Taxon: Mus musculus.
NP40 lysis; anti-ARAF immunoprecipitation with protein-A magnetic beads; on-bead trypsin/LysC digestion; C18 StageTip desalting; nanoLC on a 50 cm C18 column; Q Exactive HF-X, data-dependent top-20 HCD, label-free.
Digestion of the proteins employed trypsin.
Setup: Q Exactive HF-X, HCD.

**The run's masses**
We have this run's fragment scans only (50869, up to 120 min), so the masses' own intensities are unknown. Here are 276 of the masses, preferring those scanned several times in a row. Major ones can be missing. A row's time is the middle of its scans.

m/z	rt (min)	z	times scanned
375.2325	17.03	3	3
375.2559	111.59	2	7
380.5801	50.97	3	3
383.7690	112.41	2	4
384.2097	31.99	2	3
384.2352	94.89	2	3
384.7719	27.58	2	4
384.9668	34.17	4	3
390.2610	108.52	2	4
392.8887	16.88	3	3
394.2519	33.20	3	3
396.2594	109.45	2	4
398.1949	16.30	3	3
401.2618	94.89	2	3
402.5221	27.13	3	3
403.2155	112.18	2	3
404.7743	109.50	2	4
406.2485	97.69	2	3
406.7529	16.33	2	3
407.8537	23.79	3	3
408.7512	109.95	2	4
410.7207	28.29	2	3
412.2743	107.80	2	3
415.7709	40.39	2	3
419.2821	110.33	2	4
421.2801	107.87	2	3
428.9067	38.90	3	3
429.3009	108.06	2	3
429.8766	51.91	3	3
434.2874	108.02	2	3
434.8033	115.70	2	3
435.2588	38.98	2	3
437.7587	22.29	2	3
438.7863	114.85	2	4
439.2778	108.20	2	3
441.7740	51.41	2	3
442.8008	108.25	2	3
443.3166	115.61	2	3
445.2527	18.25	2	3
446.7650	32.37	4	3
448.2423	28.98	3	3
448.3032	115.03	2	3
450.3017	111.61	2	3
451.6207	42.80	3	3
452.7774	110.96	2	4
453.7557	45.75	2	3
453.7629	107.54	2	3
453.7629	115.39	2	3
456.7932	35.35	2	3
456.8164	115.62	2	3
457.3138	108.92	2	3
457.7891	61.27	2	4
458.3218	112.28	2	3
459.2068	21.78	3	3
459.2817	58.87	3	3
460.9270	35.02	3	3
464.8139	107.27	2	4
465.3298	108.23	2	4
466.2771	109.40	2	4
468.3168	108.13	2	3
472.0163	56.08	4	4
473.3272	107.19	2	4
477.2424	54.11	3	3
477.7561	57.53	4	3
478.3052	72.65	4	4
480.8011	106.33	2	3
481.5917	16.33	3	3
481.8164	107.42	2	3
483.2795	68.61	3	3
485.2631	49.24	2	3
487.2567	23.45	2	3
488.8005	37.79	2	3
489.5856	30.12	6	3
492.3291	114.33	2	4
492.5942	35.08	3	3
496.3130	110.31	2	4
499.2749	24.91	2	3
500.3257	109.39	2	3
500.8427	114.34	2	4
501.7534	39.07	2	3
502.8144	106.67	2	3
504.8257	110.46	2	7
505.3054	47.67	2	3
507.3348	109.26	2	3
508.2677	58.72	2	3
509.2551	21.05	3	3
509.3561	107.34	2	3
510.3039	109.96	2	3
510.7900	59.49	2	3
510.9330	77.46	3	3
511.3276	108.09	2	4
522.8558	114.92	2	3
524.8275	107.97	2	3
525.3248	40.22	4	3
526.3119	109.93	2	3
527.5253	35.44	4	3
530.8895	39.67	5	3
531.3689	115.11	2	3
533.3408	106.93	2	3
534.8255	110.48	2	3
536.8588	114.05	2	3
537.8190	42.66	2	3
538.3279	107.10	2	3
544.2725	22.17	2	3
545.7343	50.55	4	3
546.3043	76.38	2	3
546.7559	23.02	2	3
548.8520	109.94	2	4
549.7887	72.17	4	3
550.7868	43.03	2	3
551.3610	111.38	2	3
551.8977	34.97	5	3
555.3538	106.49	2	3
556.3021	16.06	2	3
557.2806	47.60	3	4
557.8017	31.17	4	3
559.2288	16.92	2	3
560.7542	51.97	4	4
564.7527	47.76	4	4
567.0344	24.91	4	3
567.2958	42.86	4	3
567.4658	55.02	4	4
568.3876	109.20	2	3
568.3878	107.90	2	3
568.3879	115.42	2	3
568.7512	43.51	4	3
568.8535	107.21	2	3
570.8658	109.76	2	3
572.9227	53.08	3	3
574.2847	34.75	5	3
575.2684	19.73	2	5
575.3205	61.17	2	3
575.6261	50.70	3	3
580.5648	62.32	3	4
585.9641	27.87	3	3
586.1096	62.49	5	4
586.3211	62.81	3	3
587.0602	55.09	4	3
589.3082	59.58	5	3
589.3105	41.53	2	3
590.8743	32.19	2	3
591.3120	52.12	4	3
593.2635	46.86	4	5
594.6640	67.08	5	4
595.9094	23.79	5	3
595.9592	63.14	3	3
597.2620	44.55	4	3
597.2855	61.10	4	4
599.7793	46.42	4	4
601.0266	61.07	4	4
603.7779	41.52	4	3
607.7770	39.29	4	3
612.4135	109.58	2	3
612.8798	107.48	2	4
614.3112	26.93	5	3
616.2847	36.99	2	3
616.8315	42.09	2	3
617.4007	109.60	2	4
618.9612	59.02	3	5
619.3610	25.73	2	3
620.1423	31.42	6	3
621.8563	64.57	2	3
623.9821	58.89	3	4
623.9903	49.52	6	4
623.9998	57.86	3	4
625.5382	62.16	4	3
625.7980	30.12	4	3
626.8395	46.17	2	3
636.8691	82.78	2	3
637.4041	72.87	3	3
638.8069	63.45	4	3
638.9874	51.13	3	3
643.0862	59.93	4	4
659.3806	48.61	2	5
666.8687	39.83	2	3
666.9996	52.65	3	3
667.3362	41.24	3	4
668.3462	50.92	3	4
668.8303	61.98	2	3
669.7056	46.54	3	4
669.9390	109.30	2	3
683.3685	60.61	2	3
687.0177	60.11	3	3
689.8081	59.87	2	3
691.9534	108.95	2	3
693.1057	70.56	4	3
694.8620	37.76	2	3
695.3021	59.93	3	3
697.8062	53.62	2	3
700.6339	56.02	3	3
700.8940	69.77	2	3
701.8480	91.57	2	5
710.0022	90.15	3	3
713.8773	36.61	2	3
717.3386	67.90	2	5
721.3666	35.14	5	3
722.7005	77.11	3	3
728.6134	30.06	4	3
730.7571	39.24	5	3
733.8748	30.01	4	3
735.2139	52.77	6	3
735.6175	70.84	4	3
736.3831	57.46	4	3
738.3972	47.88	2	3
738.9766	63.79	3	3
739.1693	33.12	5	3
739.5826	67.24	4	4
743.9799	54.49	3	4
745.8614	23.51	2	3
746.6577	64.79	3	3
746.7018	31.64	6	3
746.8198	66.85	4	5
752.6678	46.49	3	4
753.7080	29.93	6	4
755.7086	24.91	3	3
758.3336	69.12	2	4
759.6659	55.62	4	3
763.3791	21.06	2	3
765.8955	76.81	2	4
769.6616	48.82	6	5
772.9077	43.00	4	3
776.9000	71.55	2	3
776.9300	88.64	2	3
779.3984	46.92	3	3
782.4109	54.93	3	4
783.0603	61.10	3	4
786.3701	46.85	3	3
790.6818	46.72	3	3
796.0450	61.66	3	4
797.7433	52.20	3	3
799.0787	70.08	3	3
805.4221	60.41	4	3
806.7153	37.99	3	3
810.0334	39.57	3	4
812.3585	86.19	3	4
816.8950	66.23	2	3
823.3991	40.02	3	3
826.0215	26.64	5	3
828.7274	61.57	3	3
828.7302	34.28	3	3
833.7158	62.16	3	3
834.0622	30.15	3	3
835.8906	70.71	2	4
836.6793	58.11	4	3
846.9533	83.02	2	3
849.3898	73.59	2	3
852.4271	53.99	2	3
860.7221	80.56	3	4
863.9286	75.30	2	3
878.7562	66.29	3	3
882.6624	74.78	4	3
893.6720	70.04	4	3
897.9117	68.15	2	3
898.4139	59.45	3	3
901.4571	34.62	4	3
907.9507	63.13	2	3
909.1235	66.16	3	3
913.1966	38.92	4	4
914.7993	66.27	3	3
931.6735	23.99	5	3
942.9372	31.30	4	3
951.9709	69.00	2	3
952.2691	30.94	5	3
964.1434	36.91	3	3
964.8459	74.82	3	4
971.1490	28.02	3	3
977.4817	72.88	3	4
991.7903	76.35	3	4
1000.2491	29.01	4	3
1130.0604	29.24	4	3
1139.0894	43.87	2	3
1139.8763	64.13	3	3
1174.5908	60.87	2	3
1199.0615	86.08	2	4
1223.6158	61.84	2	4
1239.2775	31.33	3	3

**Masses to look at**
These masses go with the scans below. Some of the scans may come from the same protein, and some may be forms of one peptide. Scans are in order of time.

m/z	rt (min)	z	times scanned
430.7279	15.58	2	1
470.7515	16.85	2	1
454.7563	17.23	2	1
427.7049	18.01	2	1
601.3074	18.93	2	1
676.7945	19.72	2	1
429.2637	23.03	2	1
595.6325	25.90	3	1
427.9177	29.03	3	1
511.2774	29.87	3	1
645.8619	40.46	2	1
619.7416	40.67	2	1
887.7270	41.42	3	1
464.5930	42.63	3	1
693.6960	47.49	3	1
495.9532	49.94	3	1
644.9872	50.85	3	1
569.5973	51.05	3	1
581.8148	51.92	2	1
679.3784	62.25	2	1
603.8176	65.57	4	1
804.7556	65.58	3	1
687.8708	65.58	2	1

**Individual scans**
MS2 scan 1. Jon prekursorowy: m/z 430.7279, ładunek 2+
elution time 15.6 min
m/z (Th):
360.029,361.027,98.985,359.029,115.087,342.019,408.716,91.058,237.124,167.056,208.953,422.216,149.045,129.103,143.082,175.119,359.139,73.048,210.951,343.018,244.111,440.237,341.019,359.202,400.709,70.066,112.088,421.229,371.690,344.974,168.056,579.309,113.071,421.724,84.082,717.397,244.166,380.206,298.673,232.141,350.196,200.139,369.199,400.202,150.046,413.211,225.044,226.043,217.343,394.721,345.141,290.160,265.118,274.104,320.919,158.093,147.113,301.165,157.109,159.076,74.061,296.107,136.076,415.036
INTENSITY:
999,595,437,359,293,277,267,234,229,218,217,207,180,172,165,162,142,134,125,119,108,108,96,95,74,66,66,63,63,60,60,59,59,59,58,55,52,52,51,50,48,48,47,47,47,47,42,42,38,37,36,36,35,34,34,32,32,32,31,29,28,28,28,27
Fragment matches: 175.119 [y1 +R] | 232.141 [y2 +G] | 369.199 [y3 +H] | 440.237 [y4 +A] | 298.673 [y5++ +R] | 380.206 [y6++ +Y] | 265.118 [b2 +TY] | 157.109 [y1-H2O] | 158.093 [y1-NH3] | 579.309 [y5-NH3] | 290.160 [y5-NH3++] | 371.690 [y6-NH3++] | 74.061 [a1] | 237.124 [a2] | 421.724 [prec-H2O++] | 422.216 [prec-NH3++] | 112.088 [immonium R-NH3] | 136.076 [immonium Y]
Possible sequences: {"TYRAHGR": "99%"}
Protein: Large ribosomal subunit protein uL22 (Rpl17, Q9CPR4)

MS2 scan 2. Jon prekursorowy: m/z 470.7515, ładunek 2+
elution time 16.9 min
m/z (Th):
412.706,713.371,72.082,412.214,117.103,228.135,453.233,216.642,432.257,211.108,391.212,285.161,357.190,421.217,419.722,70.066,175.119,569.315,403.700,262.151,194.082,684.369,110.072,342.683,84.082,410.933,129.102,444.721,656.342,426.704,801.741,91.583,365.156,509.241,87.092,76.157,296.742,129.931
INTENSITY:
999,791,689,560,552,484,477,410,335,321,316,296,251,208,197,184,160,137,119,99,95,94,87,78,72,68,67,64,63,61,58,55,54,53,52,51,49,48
Fragment matches: 175.119 [y1 +R] | 262.151 [y2 +S] | 432.257 [y4 +GL] | 569.315 [y5 +H] | 285.161 [y5++] | 656.342 [y6 +S] | 713.371 [y7 +G] | 357.190 [y7++] | 421.217 [y8++ +Q] | 228.135 [b2 +VQ] | 412.214 [y8-H2O++] | 412.706 [y8-NH3++] | 211.108 [b2-NH3] | 72.082 [immonium V] | 110.072 [immonium H]
Possible sequences: {"VQGSHGLSR": "99%"}
Protein: Tectonin beta-propeller repeat-containing protein 1 (Tecpr1, Q80VP0)

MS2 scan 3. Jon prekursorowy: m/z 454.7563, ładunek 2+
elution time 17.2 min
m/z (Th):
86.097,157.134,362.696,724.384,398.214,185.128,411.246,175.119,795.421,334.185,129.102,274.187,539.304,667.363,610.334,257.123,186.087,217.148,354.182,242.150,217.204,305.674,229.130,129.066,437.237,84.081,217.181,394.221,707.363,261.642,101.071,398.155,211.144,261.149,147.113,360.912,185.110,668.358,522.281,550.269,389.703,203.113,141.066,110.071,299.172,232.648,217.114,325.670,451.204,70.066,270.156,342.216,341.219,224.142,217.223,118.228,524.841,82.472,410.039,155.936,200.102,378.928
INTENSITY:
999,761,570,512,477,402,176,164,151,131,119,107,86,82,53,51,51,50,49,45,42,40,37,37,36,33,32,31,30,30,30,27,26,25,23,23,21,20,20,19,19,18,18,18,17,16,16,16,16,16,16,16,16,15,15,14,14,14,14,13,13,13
Fragment matches: 175.119 [y1 +R] | 274.187 [y2 +V] | 411.246 [y3 +H] | 539.304 [y4 +Q] | 270.156 [y4++] | 305.674 [y5++ +A] | 667.363 [y6 +G] | 334.185 [y6++] | 724.384 [y7 +G] | 362.696 [y7++] | 795.421 [y8 +A] | 398.214 [y8++] | 185.128 [b2 +LA] | 242.150 [b3 +G] | 299.172 [b4 +G] | 394.221 [y3-NH3] | 522.281 [y4-NH3] | 261.642 [y4-NH3++] | 325.670 [y6-NH3++] | 707.363 [y7-NH3] | 354.182 [y7-NH3++] | 389.703 [y8-NH3++] | 224.142 [b3-H2O] | 157.134 [a2] | 129.066 [int(AG)] | 186.087 [int(AGG)] | 200.102 [int(AQ)] | 257.123 [int(GAQ)] | 86.097 [immonium L/I] | 101.071 [immonium Q] | 110.071 [immonium H]
Possible sequences: {"LAGGAQHVR": "99%"}
Protein: WW domain-containing transcription regulator protein 1 (Wwtr1, Q9EPK5)

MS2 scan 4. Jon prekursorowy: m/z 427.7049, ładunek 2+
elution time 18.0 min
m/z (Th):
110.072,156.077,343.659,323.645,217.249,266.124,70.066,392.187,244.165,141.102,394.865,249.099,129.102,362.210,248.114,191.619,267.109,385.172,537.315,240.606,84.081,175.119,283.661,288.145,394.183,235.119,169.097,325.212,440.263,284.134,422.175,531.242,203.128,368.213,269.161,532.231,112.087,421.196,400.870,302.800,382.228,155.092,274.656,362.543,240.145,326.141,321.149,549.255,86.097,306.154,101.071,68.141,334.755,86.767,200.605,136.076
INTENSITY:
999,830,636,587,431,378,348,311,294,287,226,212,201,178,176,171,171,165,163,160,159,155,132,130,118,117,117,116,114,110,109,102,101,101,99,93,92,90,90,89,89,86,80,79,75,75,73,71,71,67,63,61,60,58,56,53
Fragment matches: -
Possible sequences: unknown

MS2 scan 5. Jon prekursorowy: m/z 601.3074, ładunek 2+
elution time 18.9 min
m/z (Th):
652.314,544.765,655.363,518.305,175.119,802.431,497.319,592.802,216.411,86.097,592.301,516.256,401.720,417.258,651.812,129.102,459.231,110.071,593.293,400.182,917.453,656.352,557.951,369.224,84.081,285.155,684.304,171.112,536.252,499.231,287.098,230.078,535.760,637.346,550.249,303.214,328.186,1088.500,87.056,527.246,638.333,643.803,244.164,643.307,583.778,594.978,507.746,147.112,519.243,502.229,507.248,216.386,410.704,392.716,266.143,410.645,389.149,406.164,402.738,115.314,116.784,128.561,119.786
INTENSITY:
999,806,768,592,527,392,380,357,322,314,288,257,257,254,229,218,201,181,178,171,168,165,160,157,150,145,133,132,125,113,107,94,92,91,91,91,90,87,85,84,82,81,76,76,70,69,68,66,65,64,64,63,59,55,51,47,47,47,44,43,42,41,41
Fragment matches: 175.119 [y1 +R] | 303.214 [y2 +K] | 417.258 [y3 +N] | 518.305 [y4 +T] | 655.363 [y5 +H] | 328.186 [y5++] | 802.431 [y6 +F] | 401.720 [y6++] | 917.453 [y7 +D] | 459.231 [y7++] | 516.256 [y8++ +N] | 544.765 [y9++ +G] | 171.112 [b2 +LG] | 285.155 [b3 +N] | 400.182 [b4 +D] | 684.304 [b6 +FH] | 637.346 [y5-H2O] | 638.333 [y5-NH3] | 392.716 [y6-H2O++] | 507.248 [y8-H2O++] | 507.746 [y8-NH3++] | 535.760 [y9-H2O++] | 536.252 [y9-NH3++] | 592.301 [prec-H2O++] | 230.078 [int(ND)] | 287.098 [int(GND)] | 84.081 [immonium K-NH3] | 86.097 [immonium L/I] | 87.056 [immonium N] | 110.071 [immonium H] | 592.802 [prec-H2O++ isotope]
Possible sequences: {"LGNDFHTNKR": "99%"}
Protein: Small ribosomal subunit protein eS17 (Rps17, P63276)

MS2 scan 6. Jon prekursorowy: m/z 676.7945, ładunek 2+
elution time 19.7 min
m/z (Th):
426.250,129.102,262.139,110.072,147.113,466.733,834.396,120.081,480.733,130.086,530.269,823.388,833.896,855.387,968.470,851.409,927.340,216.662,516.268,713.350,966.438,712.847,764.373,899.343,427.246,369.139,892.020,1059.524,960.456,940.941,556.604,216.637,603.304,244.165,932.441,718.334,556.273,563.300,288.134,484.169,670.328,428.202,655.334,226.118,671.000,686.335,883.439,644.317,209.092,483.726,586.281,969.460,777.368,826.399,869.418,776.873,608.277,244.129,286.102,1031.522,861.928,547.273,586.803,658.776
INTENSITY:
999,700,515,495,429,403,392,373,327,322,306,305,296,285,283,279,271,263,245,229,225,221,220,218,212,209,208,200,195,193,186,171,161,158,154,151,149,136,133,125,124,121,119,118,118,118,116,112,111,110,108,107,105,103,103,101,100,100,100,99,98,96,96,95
Fragment matches: 426.250 [y4] | 563.300 [y5 +H] | 764.373 [y8 +SGG] | 851.409 [y9 +S] | 966.438 [y10 +D] | 483.726 [y10++] | 286.102 [b3 +(-17.03)-QSS] | 927.340 [b10] | 603.304 [y6-NH3] | 834.396 [y9-NH3] | 369.139 [b4-H2O] | 484.169 [b5-H2O] | 899.343 [a10] | 110.072 [immonium H]
Possible sequences: {"(-17.03)-QSSTDSSGGHPGPR": "90%"}
Protein: WW domain-containing transcription regulator protein 1 (Wwtr1, Q9EPK5)
Looks chimeric with: GTFSHRHHVLHDQNVDK/3 at m/z 676.34, with 147.113 [y1] | 262.139 [y2] | 686.335 [b6] | 718.334 [y6] | 823.388 [b7] | 855.387 [y7] | 960.456 [b8] | 968.470 [y8] | 1059.524 [b9]

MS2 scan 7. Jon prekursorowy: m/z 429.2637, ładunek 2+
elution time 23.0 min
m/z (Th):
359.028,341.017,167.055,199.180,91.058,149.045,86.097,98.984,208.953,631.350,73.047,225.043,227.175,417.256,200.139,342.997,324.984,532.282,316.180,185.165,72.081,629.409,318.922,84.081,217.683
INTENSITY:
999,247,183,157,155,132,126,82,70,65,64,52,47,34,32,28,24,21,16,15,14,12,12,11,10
Fragment matches: 417.256 [y4] | 532.282 [y5 +D] | 631.350 [y6 +V] | 316.180 [y6++] | 227.175 [b2 +LI] | 199.180 [a2] | 72.081 [immonium V] | 84.081 [immonium K-NH3] | 86.097 [immonium L/I]
Possible sequences: {"LIVDGRGK": "90%"}
Protein: T-complex protein 1 subunit eta (Cct7, P80313)

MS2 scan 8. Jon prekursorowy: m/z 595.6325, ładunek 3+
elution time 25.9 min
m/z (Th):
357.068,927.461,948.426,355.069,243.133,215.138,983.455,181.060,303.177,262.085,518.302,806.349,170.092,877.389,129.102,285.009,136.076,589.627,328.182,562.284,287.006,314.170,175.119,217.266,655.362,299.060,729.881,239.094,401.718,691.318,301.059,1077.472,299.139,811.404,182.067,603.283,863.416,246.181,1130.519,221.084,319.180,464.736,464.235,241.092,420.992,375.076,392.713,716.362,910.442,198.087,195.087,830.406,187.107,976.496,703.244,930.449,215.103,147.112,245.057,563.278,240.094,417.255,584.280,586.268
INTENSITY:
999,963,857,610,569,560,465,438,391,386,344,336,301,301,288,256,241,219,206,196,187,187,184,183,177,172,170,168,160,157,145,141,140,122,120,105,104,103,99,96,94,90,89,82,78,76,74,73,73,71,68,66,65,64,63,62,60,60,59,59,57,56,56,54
Against scan 5, this peptide measures about 583.28 Da heavier. Shared peaks include scan 5's y1, y3, y4, y5, y5++ and y6++. Moved by the same mass: that scan's b4 to 983.455 (b8 here).
Fragment matches: 175.119 [y1 +R] | 417.255 [y3 +NK] | 518.302 [y4 +T] | 655.362 [y5 +H] | 328.182 [y5++] | 401.718 [y6++ +F] | 729.881 [y12++] | 811.404 [y13++ +Y] | 584.280 [b4] | 983.455 [b8] | 1130.519 [b9 +F] | 319.180 [y5-H2O++] | 392.713 [y6-H2O++] | 299.139 [a2] | 589.627 [prec-H2O+++] | 136.076 [immonium Y]
Possible sequences: {"YYTRLGNDFHTNKR": "99%"}
Protein: Small ribosomal subunit protein eS17 (Rps17, P63276)

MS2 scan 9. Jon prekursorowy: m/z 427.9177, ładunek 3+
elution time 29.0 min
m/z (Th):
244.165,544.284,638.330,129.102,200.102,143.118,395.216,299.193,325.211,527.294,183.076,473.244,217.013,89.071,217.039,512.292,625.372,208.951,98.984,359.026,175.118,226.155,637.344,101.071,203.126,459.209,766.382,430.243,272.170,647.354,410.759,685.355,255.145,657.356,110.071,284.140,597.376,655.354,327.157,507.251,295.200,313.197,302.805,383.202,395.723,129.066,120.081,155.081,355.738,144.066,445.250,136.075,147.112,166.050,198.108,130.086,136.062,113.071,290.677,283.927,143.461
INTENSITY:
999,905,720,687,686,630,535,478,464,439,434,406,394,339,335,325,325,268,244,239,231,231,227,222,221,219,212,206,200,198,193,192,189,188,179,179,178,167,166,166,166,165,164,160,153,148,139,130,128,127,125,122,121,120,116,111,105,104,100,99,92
Fragment matches: 175.118 [y1 +R] | 272.170 [y2 +P] | 473.244 [y4 +SN] | 544.284 [y5 +A] | 657.356 [y6 +L] | 512.292 [b4] | 625.372 [b5 +I] | 313.197 [b5++] | 255.145 [y2-NH3] | 597.376 [a5] | 101.071 [immonium Q]
Possible sequences: {"LQRNILASNPR": "99%"}
Protein: Histone chaperone ASF1A (Asf1a, Q9CQE6) (or a close relative)

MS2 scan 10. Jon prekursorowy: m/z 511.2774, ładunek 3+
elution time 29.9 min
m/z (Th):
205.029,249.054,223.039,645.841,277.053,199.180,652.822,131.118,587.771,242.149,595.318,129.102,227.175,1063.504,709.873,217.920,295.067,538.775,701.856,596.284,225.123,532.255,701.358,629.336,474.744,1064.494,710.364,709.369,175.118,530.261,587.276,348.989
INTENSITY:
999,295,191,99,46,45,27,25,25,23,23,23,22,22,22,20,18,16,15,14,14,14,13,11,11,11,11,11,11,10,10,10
Fragment matches: 175.118 [y1 +R] | 474.744 [y8++] | 538.775 [y9++ +Q] | 595.318 [y10++ +L] | 645.841 [y11++ +T] | 709.873 [y12++ +Q] | 242.149 [b2 +LQ] | 530.261 [y9-NH3++] | 701.358 [y12-NH3++] | 225.123 [b2-NH3] | 701.856 [y12-NH3++ isotope]
Possible sequences: {"LQTLQSENSSLRR": "90%"}
Protein: GIT ArfGAP 2 (Git2, E9PVA6)

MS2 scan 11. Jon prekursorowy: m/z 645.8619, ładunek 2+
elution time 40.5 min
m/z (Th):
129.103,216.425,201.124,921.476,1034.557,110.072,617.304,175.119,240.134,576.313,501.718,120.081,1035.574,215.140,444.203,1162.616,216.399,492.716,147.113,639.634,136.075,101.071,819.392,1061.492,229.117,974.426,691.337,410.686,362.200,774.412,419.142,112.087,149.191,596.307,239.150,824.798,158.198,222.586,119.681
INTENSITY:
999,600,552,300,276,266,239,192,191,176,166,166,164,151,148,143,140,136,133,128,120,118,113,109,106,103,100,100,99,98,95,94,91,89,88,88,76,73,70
Fragment matches: 175.119 [y1 +R] | 774.412 [y6] | 921.476 [y7 +F] | 1034.557 [y8 +I] | 1162.616 [y9 +Q] | 239.150 [b2-H2O] | 240.134 [b2-NH3] | 101.071 [immonium Q] | 112.087 [immonium R-NH3] | 120.081 [immonium F]
Possible sequences: {"KQIFQQLTER": "99%"}
Protein: Tectonin beta-propeller repeat-containing protein 1 (Tecpr1, Q80VP0)

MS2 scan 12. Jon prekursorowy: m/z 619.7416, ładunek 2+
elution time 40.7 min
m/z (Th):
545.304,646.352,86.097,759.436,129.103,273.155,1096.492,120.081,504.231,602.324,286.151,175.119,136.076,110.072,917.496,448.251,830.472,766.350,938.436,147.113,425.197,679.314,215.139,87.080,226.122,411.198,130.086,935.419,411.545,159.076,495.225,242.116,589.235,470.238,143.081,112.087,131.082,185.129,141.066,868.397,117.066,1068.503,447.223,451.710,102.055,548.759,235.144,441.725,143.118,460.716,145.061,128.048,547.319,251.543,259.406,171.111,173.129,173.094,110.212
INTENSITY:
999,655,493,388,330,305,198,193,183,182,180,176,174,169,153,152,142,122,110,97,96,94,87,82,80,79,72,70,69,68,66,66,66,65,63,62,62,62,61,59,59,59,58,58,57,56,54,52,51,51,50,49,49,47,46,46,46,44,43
Fragment matches: -
Possible sequences: no peptide assigned
Some peaks fit a peptide that may have been co-isolated: SGGSRSFSTASAITPSVSR/3 at m/z 618.98, with 145.061 [b2] | 175.119 [y1] | 448.251 [y4] | 545.304 [y5] | 646.352 [y6] | 679.314 [b7] | 759.436 [y7] | 766.350 [b8] | 830.472 [y8] | 938.436 [b10]

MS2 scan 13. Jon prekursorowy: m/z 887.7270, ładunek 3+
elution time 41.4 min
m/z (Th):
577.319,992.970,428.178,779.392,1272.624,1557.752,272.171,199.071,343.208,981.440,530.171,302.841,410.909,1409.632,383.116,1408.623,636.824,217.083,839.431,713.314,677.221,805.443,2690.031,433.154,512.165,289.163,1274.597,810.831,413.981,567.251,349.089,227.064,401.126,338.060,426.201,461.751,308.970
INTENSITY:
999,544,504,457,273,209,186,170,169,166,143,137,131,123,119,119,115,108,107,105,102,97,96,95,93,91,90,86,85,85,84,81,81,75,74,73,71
Fragment matches: 272.171 [y2 +PR] | 343.208 [y3 +A] | 577.319 [y5 +PH] | 289.163 [y5++] | 1272.624 [y11] | 636.824 [y11++] | 1557.752 [y14 +PST] | 779.392 [y14++] | 992.970 [y19++] | 677.221 [b6] | 227.064 [b2-H2O] | 401.126 [b4-H2O] | 530.171 [b5-H2O] | 217.083 [a2] | 428.178 [int(PGTGD)] | 433.154 [int(SSEE)]
Possible sequences: {"EDSSEEPGTGDPSTPNQQLDPHAPR": "90%"}
Protein: BTB/POZ domain-containing protein 9 (Btbd9, Q8C726)

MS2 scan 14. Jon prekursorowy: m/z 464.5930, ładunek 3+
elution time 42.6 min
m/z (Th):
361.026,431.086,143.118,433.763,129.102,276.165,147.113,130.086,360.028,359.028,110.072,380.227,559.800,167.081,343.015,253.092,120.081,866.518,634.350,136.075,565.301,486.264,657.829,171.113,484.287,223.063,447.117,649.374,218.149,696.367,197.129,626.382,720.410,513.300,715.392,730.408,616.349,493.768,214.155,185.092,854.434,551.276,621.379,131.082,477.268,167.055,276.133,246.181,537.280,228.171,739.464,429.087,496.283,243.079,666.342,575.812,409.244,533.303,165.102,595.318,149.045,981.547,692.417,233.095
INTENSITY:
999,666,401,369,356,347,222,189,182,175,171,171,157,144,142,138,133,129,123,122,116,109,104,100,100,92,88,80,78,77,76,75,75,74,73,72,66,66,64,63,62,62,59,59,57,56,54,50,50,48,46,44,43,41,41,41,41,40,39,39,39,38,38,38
Fragment matches: 147.113 [y1 +K] | 533.303 [y4 +ERT] | 634.350 [y5 +T] | 575.812 [y9++] | 129.102 [y1-H2O] | 130.086 [y1-NH3] | 616.349 [y5-H2O] | 730.408 [y6-NH3] | 493.768 [y8-NH3++] | 214.155 [a2] | 120.081 [immonium F]
Possible sequences: {"QIFQQLTERTK": "90%"}
Protein: Tectonin beta-propeller repeat-containing protein 1 (Tecpr1, Q80VP0)

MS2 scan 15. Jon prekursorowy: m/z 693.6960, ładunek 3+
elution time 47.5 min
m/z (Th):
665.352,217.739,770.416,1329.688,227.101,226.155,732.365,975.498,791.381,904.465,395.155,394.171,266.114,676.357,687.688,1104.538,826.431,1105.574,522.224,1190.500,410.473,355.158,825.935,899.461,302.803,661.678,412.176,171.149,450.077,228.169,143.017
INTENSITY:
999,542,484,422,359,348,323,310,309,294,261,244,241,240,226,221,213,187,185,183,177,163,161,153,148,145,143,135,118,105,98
Fragment matches: 676.357 [y6] | 791.381 [y7 +D] | 904.465 [y8 +L] | 975.498 [y9 +A] | 1104.538 [y10 +E] | 1329.688 [y12 +PK] | 665.352 [y12++] | 770.416 [y14++ +PL] | 412.176 [b4] | 825.935 [y15-NH3++] | 266.114 [b3-NH3] | 394.171 [b4-H2O] | 395.155 [b4-NH3] | 522.224 [b5-H2O] | 732.365 [b7-H2O] | 687.688 [prec-H2O+++] | 226.155 [int(PK)] | 227.101 [int(PE)] | 355.158 [int(PEQ)] | 826.431 [y15-NH3++ isotope]
Possible sequences: {"QGPEQPLPKEALDNSTNLK": "90%"}
Protein: Tectonin beta-propeller repeat-containing protein 1 (Tecpr1, Q80VP0)

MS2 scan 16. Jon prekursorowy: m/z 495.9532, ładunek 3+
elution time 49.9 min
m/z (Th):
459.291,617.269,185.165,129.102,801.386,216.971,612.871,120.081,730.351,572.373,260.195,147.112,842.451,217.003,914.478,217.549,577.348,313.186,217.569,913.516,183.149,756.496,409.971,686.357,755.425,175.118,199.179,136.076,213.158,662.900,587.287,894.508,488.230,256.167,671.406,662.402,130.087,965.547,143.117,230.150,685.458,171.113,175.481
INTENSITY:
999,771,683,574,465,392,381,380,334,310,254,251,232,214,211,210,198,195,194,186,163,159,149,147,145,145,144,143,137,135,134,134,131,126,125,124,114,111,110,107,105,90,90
Fragment matches: 147.112 [y1 +K] | 459.291 [y4 +PSK] | 230.150 [y4++] | 572.373 [y5 +I] | 685.458 [y6 +I] | 756.496 [y7 +A] | 488.230 [b4] | 617.269 [b5 +E] | 730.351 [b6 +I] | 801.386 [b7 +A] | 914.478 [b8 +I] | 129.102 [y1-H2O] | 130.087 [y1-NH3] | 120.081 [b2-NH3++] | 313.186 [int(PSK)]
Possible sequences: {"RVCEEIAIIPSKK": "99%"}
Protein: Small ribosomal subunit protein eS17 (Rps17, P63276)

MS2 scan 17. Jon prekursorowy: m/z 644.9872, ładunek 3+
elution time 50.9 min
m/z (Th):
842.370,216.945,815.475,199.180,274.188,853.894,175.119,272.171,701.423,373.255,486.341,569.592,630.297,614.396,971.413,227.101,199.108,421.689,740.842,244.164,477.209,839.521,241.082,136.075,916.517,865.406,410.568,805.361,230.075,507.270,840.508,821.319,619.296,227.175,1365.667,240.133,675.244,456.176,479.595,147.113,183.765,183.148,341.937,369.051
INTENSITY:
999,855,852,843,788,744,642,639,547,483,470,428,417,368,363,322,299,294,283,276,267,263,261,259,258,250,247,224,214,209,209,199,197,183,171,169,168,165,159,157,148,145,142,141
Fragment matches: 175.119 [y1 +R] | 630.297 [y6] | 842.370 [y8 +PD] | 421.689 [y8++] | 971.413 [y9 +E] | 740.842 [y13++] | 805.361 [y14++ +E] | 853.894 [y15++ +P] | 569.592 [y15+++] | 227.175 [b2 +IL] | 477.209 [y9-H2O++] | 199.180 [a2]
Possible sequences: {"ILPESFFKEPDSGSHSR": "90%"}
Protein: WW domain-containing transcription regulator protein 1 (Wwtr1, Q9EPK5)

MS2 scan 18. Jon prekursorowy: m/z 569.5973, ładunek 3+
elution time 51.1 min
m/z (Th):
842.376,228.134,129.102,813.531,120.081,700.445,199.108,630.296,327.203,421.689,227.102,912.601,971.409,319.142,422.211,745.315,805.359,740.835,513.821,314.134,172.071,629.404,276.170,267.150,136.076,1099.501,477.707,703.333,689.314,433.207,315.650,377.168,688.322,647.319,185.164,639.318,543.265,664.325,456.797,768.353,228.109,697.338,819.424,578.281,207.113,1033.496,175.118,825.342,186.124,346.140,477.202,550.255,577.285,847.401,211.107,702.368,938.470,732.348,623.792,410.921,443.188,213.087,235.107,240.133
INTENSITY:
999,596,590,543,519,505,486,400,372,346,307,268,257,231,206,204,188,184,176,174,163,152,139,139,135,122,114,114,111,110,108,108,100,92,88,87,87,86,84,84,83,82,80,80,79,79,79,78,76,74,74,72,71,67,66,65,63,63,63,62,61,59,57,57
Against scan 17, the neutral mass is about 226.17 Da lighter. Recurring here: that scan's y1, y6, y8, y8++, y9, y13++ and y14++.
Fragment matches: 175.118 [y1 +R] | 543.265 [y5] | 630.296 [y6 +S] | 315.650 [y6++] | 745.315 [y7 +D] | 842.376 [y8 +P] | 421.689 [y8++] | 971.409 [y9 +E] | 1099.501 [y10 +K] | 550.255 [y10++] | 623.792 [y11++ +F] | 697.338 [y12++ +F] | 740.835 [y13++ +S] | 805.359 [y14++ +E] | 227.102 [b2 +PE] | 314.134 [b3 +S] | 433.207 [b7++] | 235.107 [y4-NH3++] | 825.342 [y8-NH3] | 477.202 [y9-H2O++] | 477.707 [y9-NH3++] | 688.322 [y12-H2O++] | 443.188 [b4-H2O] | 847.401 [b7-H2O] | 199.108 [a2] | 213.087 [int(PD)] | 276.170 [int(FK)] | 120.081 [immonium F]
Possible sequences: {"PESFFKEPDSGSHSR": "99%"}
Protein: WW domain-containing transcription regulator protein 1 (Wwtr1, Q9EPK5)

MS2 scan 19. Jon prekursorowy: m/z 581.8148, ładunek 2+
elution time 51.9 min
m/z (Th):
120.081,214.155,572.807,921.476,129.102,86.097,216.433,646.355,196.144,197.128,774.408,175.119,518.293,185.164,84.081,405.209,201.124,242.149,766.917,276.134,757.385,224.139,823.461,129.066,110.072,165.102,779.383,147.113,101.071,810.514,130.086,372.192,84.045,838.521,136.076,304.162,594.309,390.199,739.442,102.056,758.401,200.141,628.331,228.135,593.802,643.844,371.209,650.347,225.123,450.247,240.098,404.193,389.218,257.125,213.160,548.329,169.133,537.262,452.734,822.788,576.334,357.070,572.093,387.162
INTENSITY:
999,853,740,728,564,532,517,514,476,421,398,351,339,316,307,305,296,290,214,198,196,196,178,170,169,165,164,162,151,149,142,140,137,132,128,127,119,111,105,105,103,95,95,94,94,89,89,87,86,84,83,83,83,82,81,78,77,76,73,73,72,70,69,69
Against scan 11, the neutral mass is about 128.09 Da lighter. The peaks in common include scan 11's y1, y6 and y7.
Fragment matches: 175.119 [y1 +R] | 304.162 [y2 +E] | 405.209 [y3 +T] | 518.293 [y4 +L] | 646.355 [y5 +Q] | 774.408 [y6 +Q] | 921.476 [y7 +F] | 242.149 [b2 +QI] | 389.218 [b3 +F] | 757.385 [y6-NH3] | 452.734 [y7-NH3++] | 224.139 [b2-H2O] | 225.123 [b2-NH3] | 371.209 [b3-H2O] | 372.192 [b3-NH3] | 101.071 [a1] | 214.155 [a2] | 572.807 [prec-H2O++] | 257.125 [int(QQ)] | 276.134 [int(FQ)] | 404.193 [int(FQQ)] | 84.045 [immonium E-H2O] | 86.097 [immonium L/I] | 102.056 [immonium E] | 120.081 [immonium F]
Possible sequences: {"QIFQQLTER": "99%"}
Protein: Tectonin beta-propeller repeat-containing protein 1 (Tecpr1, Q80VP0)

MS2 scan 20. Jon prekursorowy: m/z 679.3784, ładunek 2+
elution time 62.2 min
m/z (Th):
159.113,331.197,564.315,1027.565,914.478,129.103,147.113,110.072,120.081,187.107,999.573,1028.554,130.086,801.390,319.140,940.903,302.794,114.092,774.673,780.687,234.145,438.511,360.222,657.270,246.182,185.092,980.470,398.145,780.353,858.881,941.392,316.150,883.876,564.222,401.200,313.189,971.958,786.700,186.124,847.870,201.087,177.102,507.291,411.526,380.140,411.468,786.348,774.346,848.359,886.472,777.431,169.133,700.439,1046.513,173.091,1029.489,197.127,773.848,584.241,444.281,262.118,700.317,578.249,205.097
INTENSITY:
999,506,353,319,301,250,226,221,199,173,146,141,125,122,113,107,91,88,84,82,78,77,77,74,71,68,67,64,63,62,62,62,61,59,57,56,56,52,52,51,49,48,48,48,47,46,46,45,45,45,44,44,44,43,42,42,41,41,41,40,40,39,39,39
Against scan 16, this peptide measures about 128.10 Da lighter. The peaks in common include scan 16's b7, b8 and y1. Shifted by that mass: that scan's y4 to 331.197 (y3 here), y5 to 444.281 (y4 here).
Fragment matches: 147.113 [y1 +K] | 234.145 [y2 +S] | 331.197 [y3 +P] | 444.281 [y4 +I] | 999.573 [y9] | 801.390 [b7] | 401.200 [b7++] | 914.478 [b8 +I] | 1027.565 [b9 +I] | 129.103 [y1-H2O] | 130.086 [y1-NH3] | 313.189 [y3-H2O]
Possible sequences: {"RVCEEIAIIPSK": "99%"}
Protein: Small ribosomal subunit protein eS17 (Rps17, P63276)

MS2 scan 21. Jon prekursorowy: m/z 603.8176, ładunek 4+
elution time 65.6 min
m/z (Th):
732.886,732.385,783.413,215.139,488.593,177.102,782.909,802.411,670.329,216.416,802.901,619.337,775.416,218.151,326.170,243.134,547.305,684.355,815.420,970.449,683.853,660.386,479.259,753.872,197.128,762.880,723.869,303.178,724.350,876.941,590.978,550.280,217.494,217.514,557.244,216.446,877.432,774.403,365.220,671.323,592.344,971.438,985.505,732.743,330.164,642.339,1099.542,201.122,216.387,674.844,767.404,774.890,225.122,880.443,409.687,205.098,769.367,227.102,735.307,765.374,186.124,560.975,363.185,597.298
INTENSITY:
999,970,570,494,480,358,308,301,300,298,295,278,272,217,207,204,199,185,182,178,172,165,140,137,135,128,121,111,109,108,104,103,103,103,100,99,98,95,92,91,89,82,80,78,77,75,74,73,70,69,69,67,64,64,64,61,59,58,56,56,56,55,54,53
Fragment matches: 218.151 [y2 +AK] | 547.305 [y5 +SEL] | 660.386 [y6 +L] | 775.416 [y7 +D] | 815.420 [y15++] | 619.337 [y17+++ +LI] | 557.244 [b5] | 670.329 [b6 +L] | 783.413 [b7 +I] | 762.880 [b14++] | 876.941 [b16++ +LD] | 732.385 [b20+++] | 201.122 [y2-NH3] | 479.259 [y9-H2O++] | 753.872 [b14-H2O++] | 330.164 [int(LSE)]
Possible sequences: {"SGQHFLIPQRADSSLDLSELAK": "90%"}
Protein: GIT ArfGAP 2 (Git2, E9PVA6)

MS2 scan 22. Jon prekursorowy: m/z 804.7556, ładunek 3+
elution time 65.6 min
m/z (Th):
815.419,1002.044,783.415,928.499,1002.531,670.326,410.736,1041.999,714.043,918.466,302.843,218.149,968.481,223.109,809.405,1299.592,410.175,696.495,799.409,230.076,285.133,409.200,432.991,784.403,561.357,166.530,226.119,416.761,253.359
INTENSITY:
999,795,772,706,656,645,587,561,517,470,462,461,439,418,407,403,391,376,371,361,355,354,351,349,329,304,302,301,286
Same neutral mass as scan 21, at another charge and at about the same time. The peaks in common include scan 21's b6, b7, y2 and y15++.
Fragment matches: 218.149 [y2 +AK] | 815.419 [y15++] | 928.499 [y17++ +LI] | 1002.044 [y18++ +F] | 714.043 [y19+++ +H] | 410.175 [b4] | 670.326 [b6 +FL] | 783.415 [b7 +I] | 968.481 [b18-NH3++]
Possible sequences: {"SGQHFLIPQRADSSLDLSELAK": "60%"}
Protein: GIT ArfGAP 2 (Git2, E9PVA6), if the peptide is right

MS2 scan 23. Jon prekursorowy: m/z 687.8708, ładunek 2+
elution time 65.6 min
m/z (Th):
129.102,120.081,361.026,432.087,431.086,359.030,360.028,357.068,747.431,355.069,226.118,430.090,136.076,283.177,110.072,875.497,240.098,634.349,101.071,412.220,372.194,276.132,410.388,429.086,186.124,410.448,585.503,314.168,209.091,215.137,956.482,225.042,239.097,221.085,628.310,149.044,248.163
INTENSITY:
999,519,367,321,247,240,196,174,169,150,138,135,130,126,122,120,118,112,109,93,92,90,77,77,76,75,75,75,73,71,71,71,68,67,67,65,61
Fragment matches: 248.163 [y2 +TK] | 634.349 [y5 +TER] | 747.431 [y6 +L] | 875.497 [y7 +Q] | 372.194 [b3 +(-17.03)-QIF] | 628.310 [b5 +QQ] | 129.102 [y1-H2O] | 101.071 [immonium Q] | 120.081 [immonium F]
Possible sequences: {"(-17.03)-QIFQQLTERTK": "99%"}
Protein: Tectonin beta-propeller repeat-containing protein 1 (Tecpr1, Q80VP0)

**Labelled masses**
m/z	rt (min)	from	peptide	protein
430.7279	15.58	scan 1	TYRAHGR	Rpl17
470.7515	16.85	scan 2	VQGSHGLSR	Tecpr1
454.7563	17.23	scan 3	LAGGAQHVR	Wwtr1
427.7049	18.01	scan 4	not assigned	-
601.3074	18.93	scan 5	LGNDFHTNKR	Rps17
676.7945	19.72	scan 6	(-17.03)-QSSTDSSGGHPGPR	Wwtr1
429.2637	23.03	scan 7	LIVDGRGK	Cct7
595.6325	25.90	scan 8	YYTRLGNDFHTNKR	Rps17
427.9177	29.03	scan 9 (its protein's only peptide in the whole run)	LQRNILASNPR	Asf1a (or a close relative) (rests on one peptide)
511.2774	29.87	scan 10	LQTLQSENSSLRR	Git2
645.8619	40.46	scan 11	KQIFQQLTER	Tecpr1
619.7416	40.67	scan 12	not assigned	-
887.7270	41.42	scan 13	EDSSEEPGTGDPSTPNQQLDPHAPR	Btbd9
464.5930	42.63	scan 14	QIFQQLTERTK	Tecpr1
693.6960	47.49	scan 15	QGPEQPLPKEALDNSTNLK	Tecpr1
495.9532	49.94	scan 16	RVCEEIAIIPSKK	Rps17
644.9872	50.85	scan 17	ILPESFFKEPDSGSHSR	Wwtr1
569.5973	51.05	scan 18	PESFFKEPDSGSHSR	Wwtr1
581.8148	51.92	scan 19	QIFQQLTER	Tecpr1
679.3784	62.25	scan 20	RVCEEIAIIPSK	Rps17
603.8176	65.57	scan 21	SGQHFLIPQRADSSLDLSELAK	Git2
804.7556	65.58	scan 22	SGQHFLIPQRADSSLDLSELAK (uncertain)	Git2, if the peptide is right
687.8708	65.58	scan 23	(-17.03)-QIFQQLTERTK	Tecpr1

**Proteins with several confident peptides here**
- Scans 2, 11, 14, 15, 19 and 23: 5 peptides of Tectonin beta-propeller repeat-containing protein 1 (Tecpr1, Q80VP0). These scans cover residues 424-442, 585-596 and 1101-1109 of its 1166 residues.
- Scans 3, 6, 17 and 18: 4 peptides of WW domain-containing transcription regulator protein 1 (Wwtr1, Q9EPK5). These scans cover residues 47-86 of its 395 residues.
- Scans 5, 8, 16 and 20: 4 peptides of Small ribosomal subunit protein eS17 (Rps17, P63276). These scans cover residues 20-45 of its 135 residues.
- Scans 10 and 21: 2 peptides of GIT ArfGAP 2 (Git2, E9PVA6). These scans cover residues 243-264 and 465-477 of its 759 residues. Scan 22 may belong here too.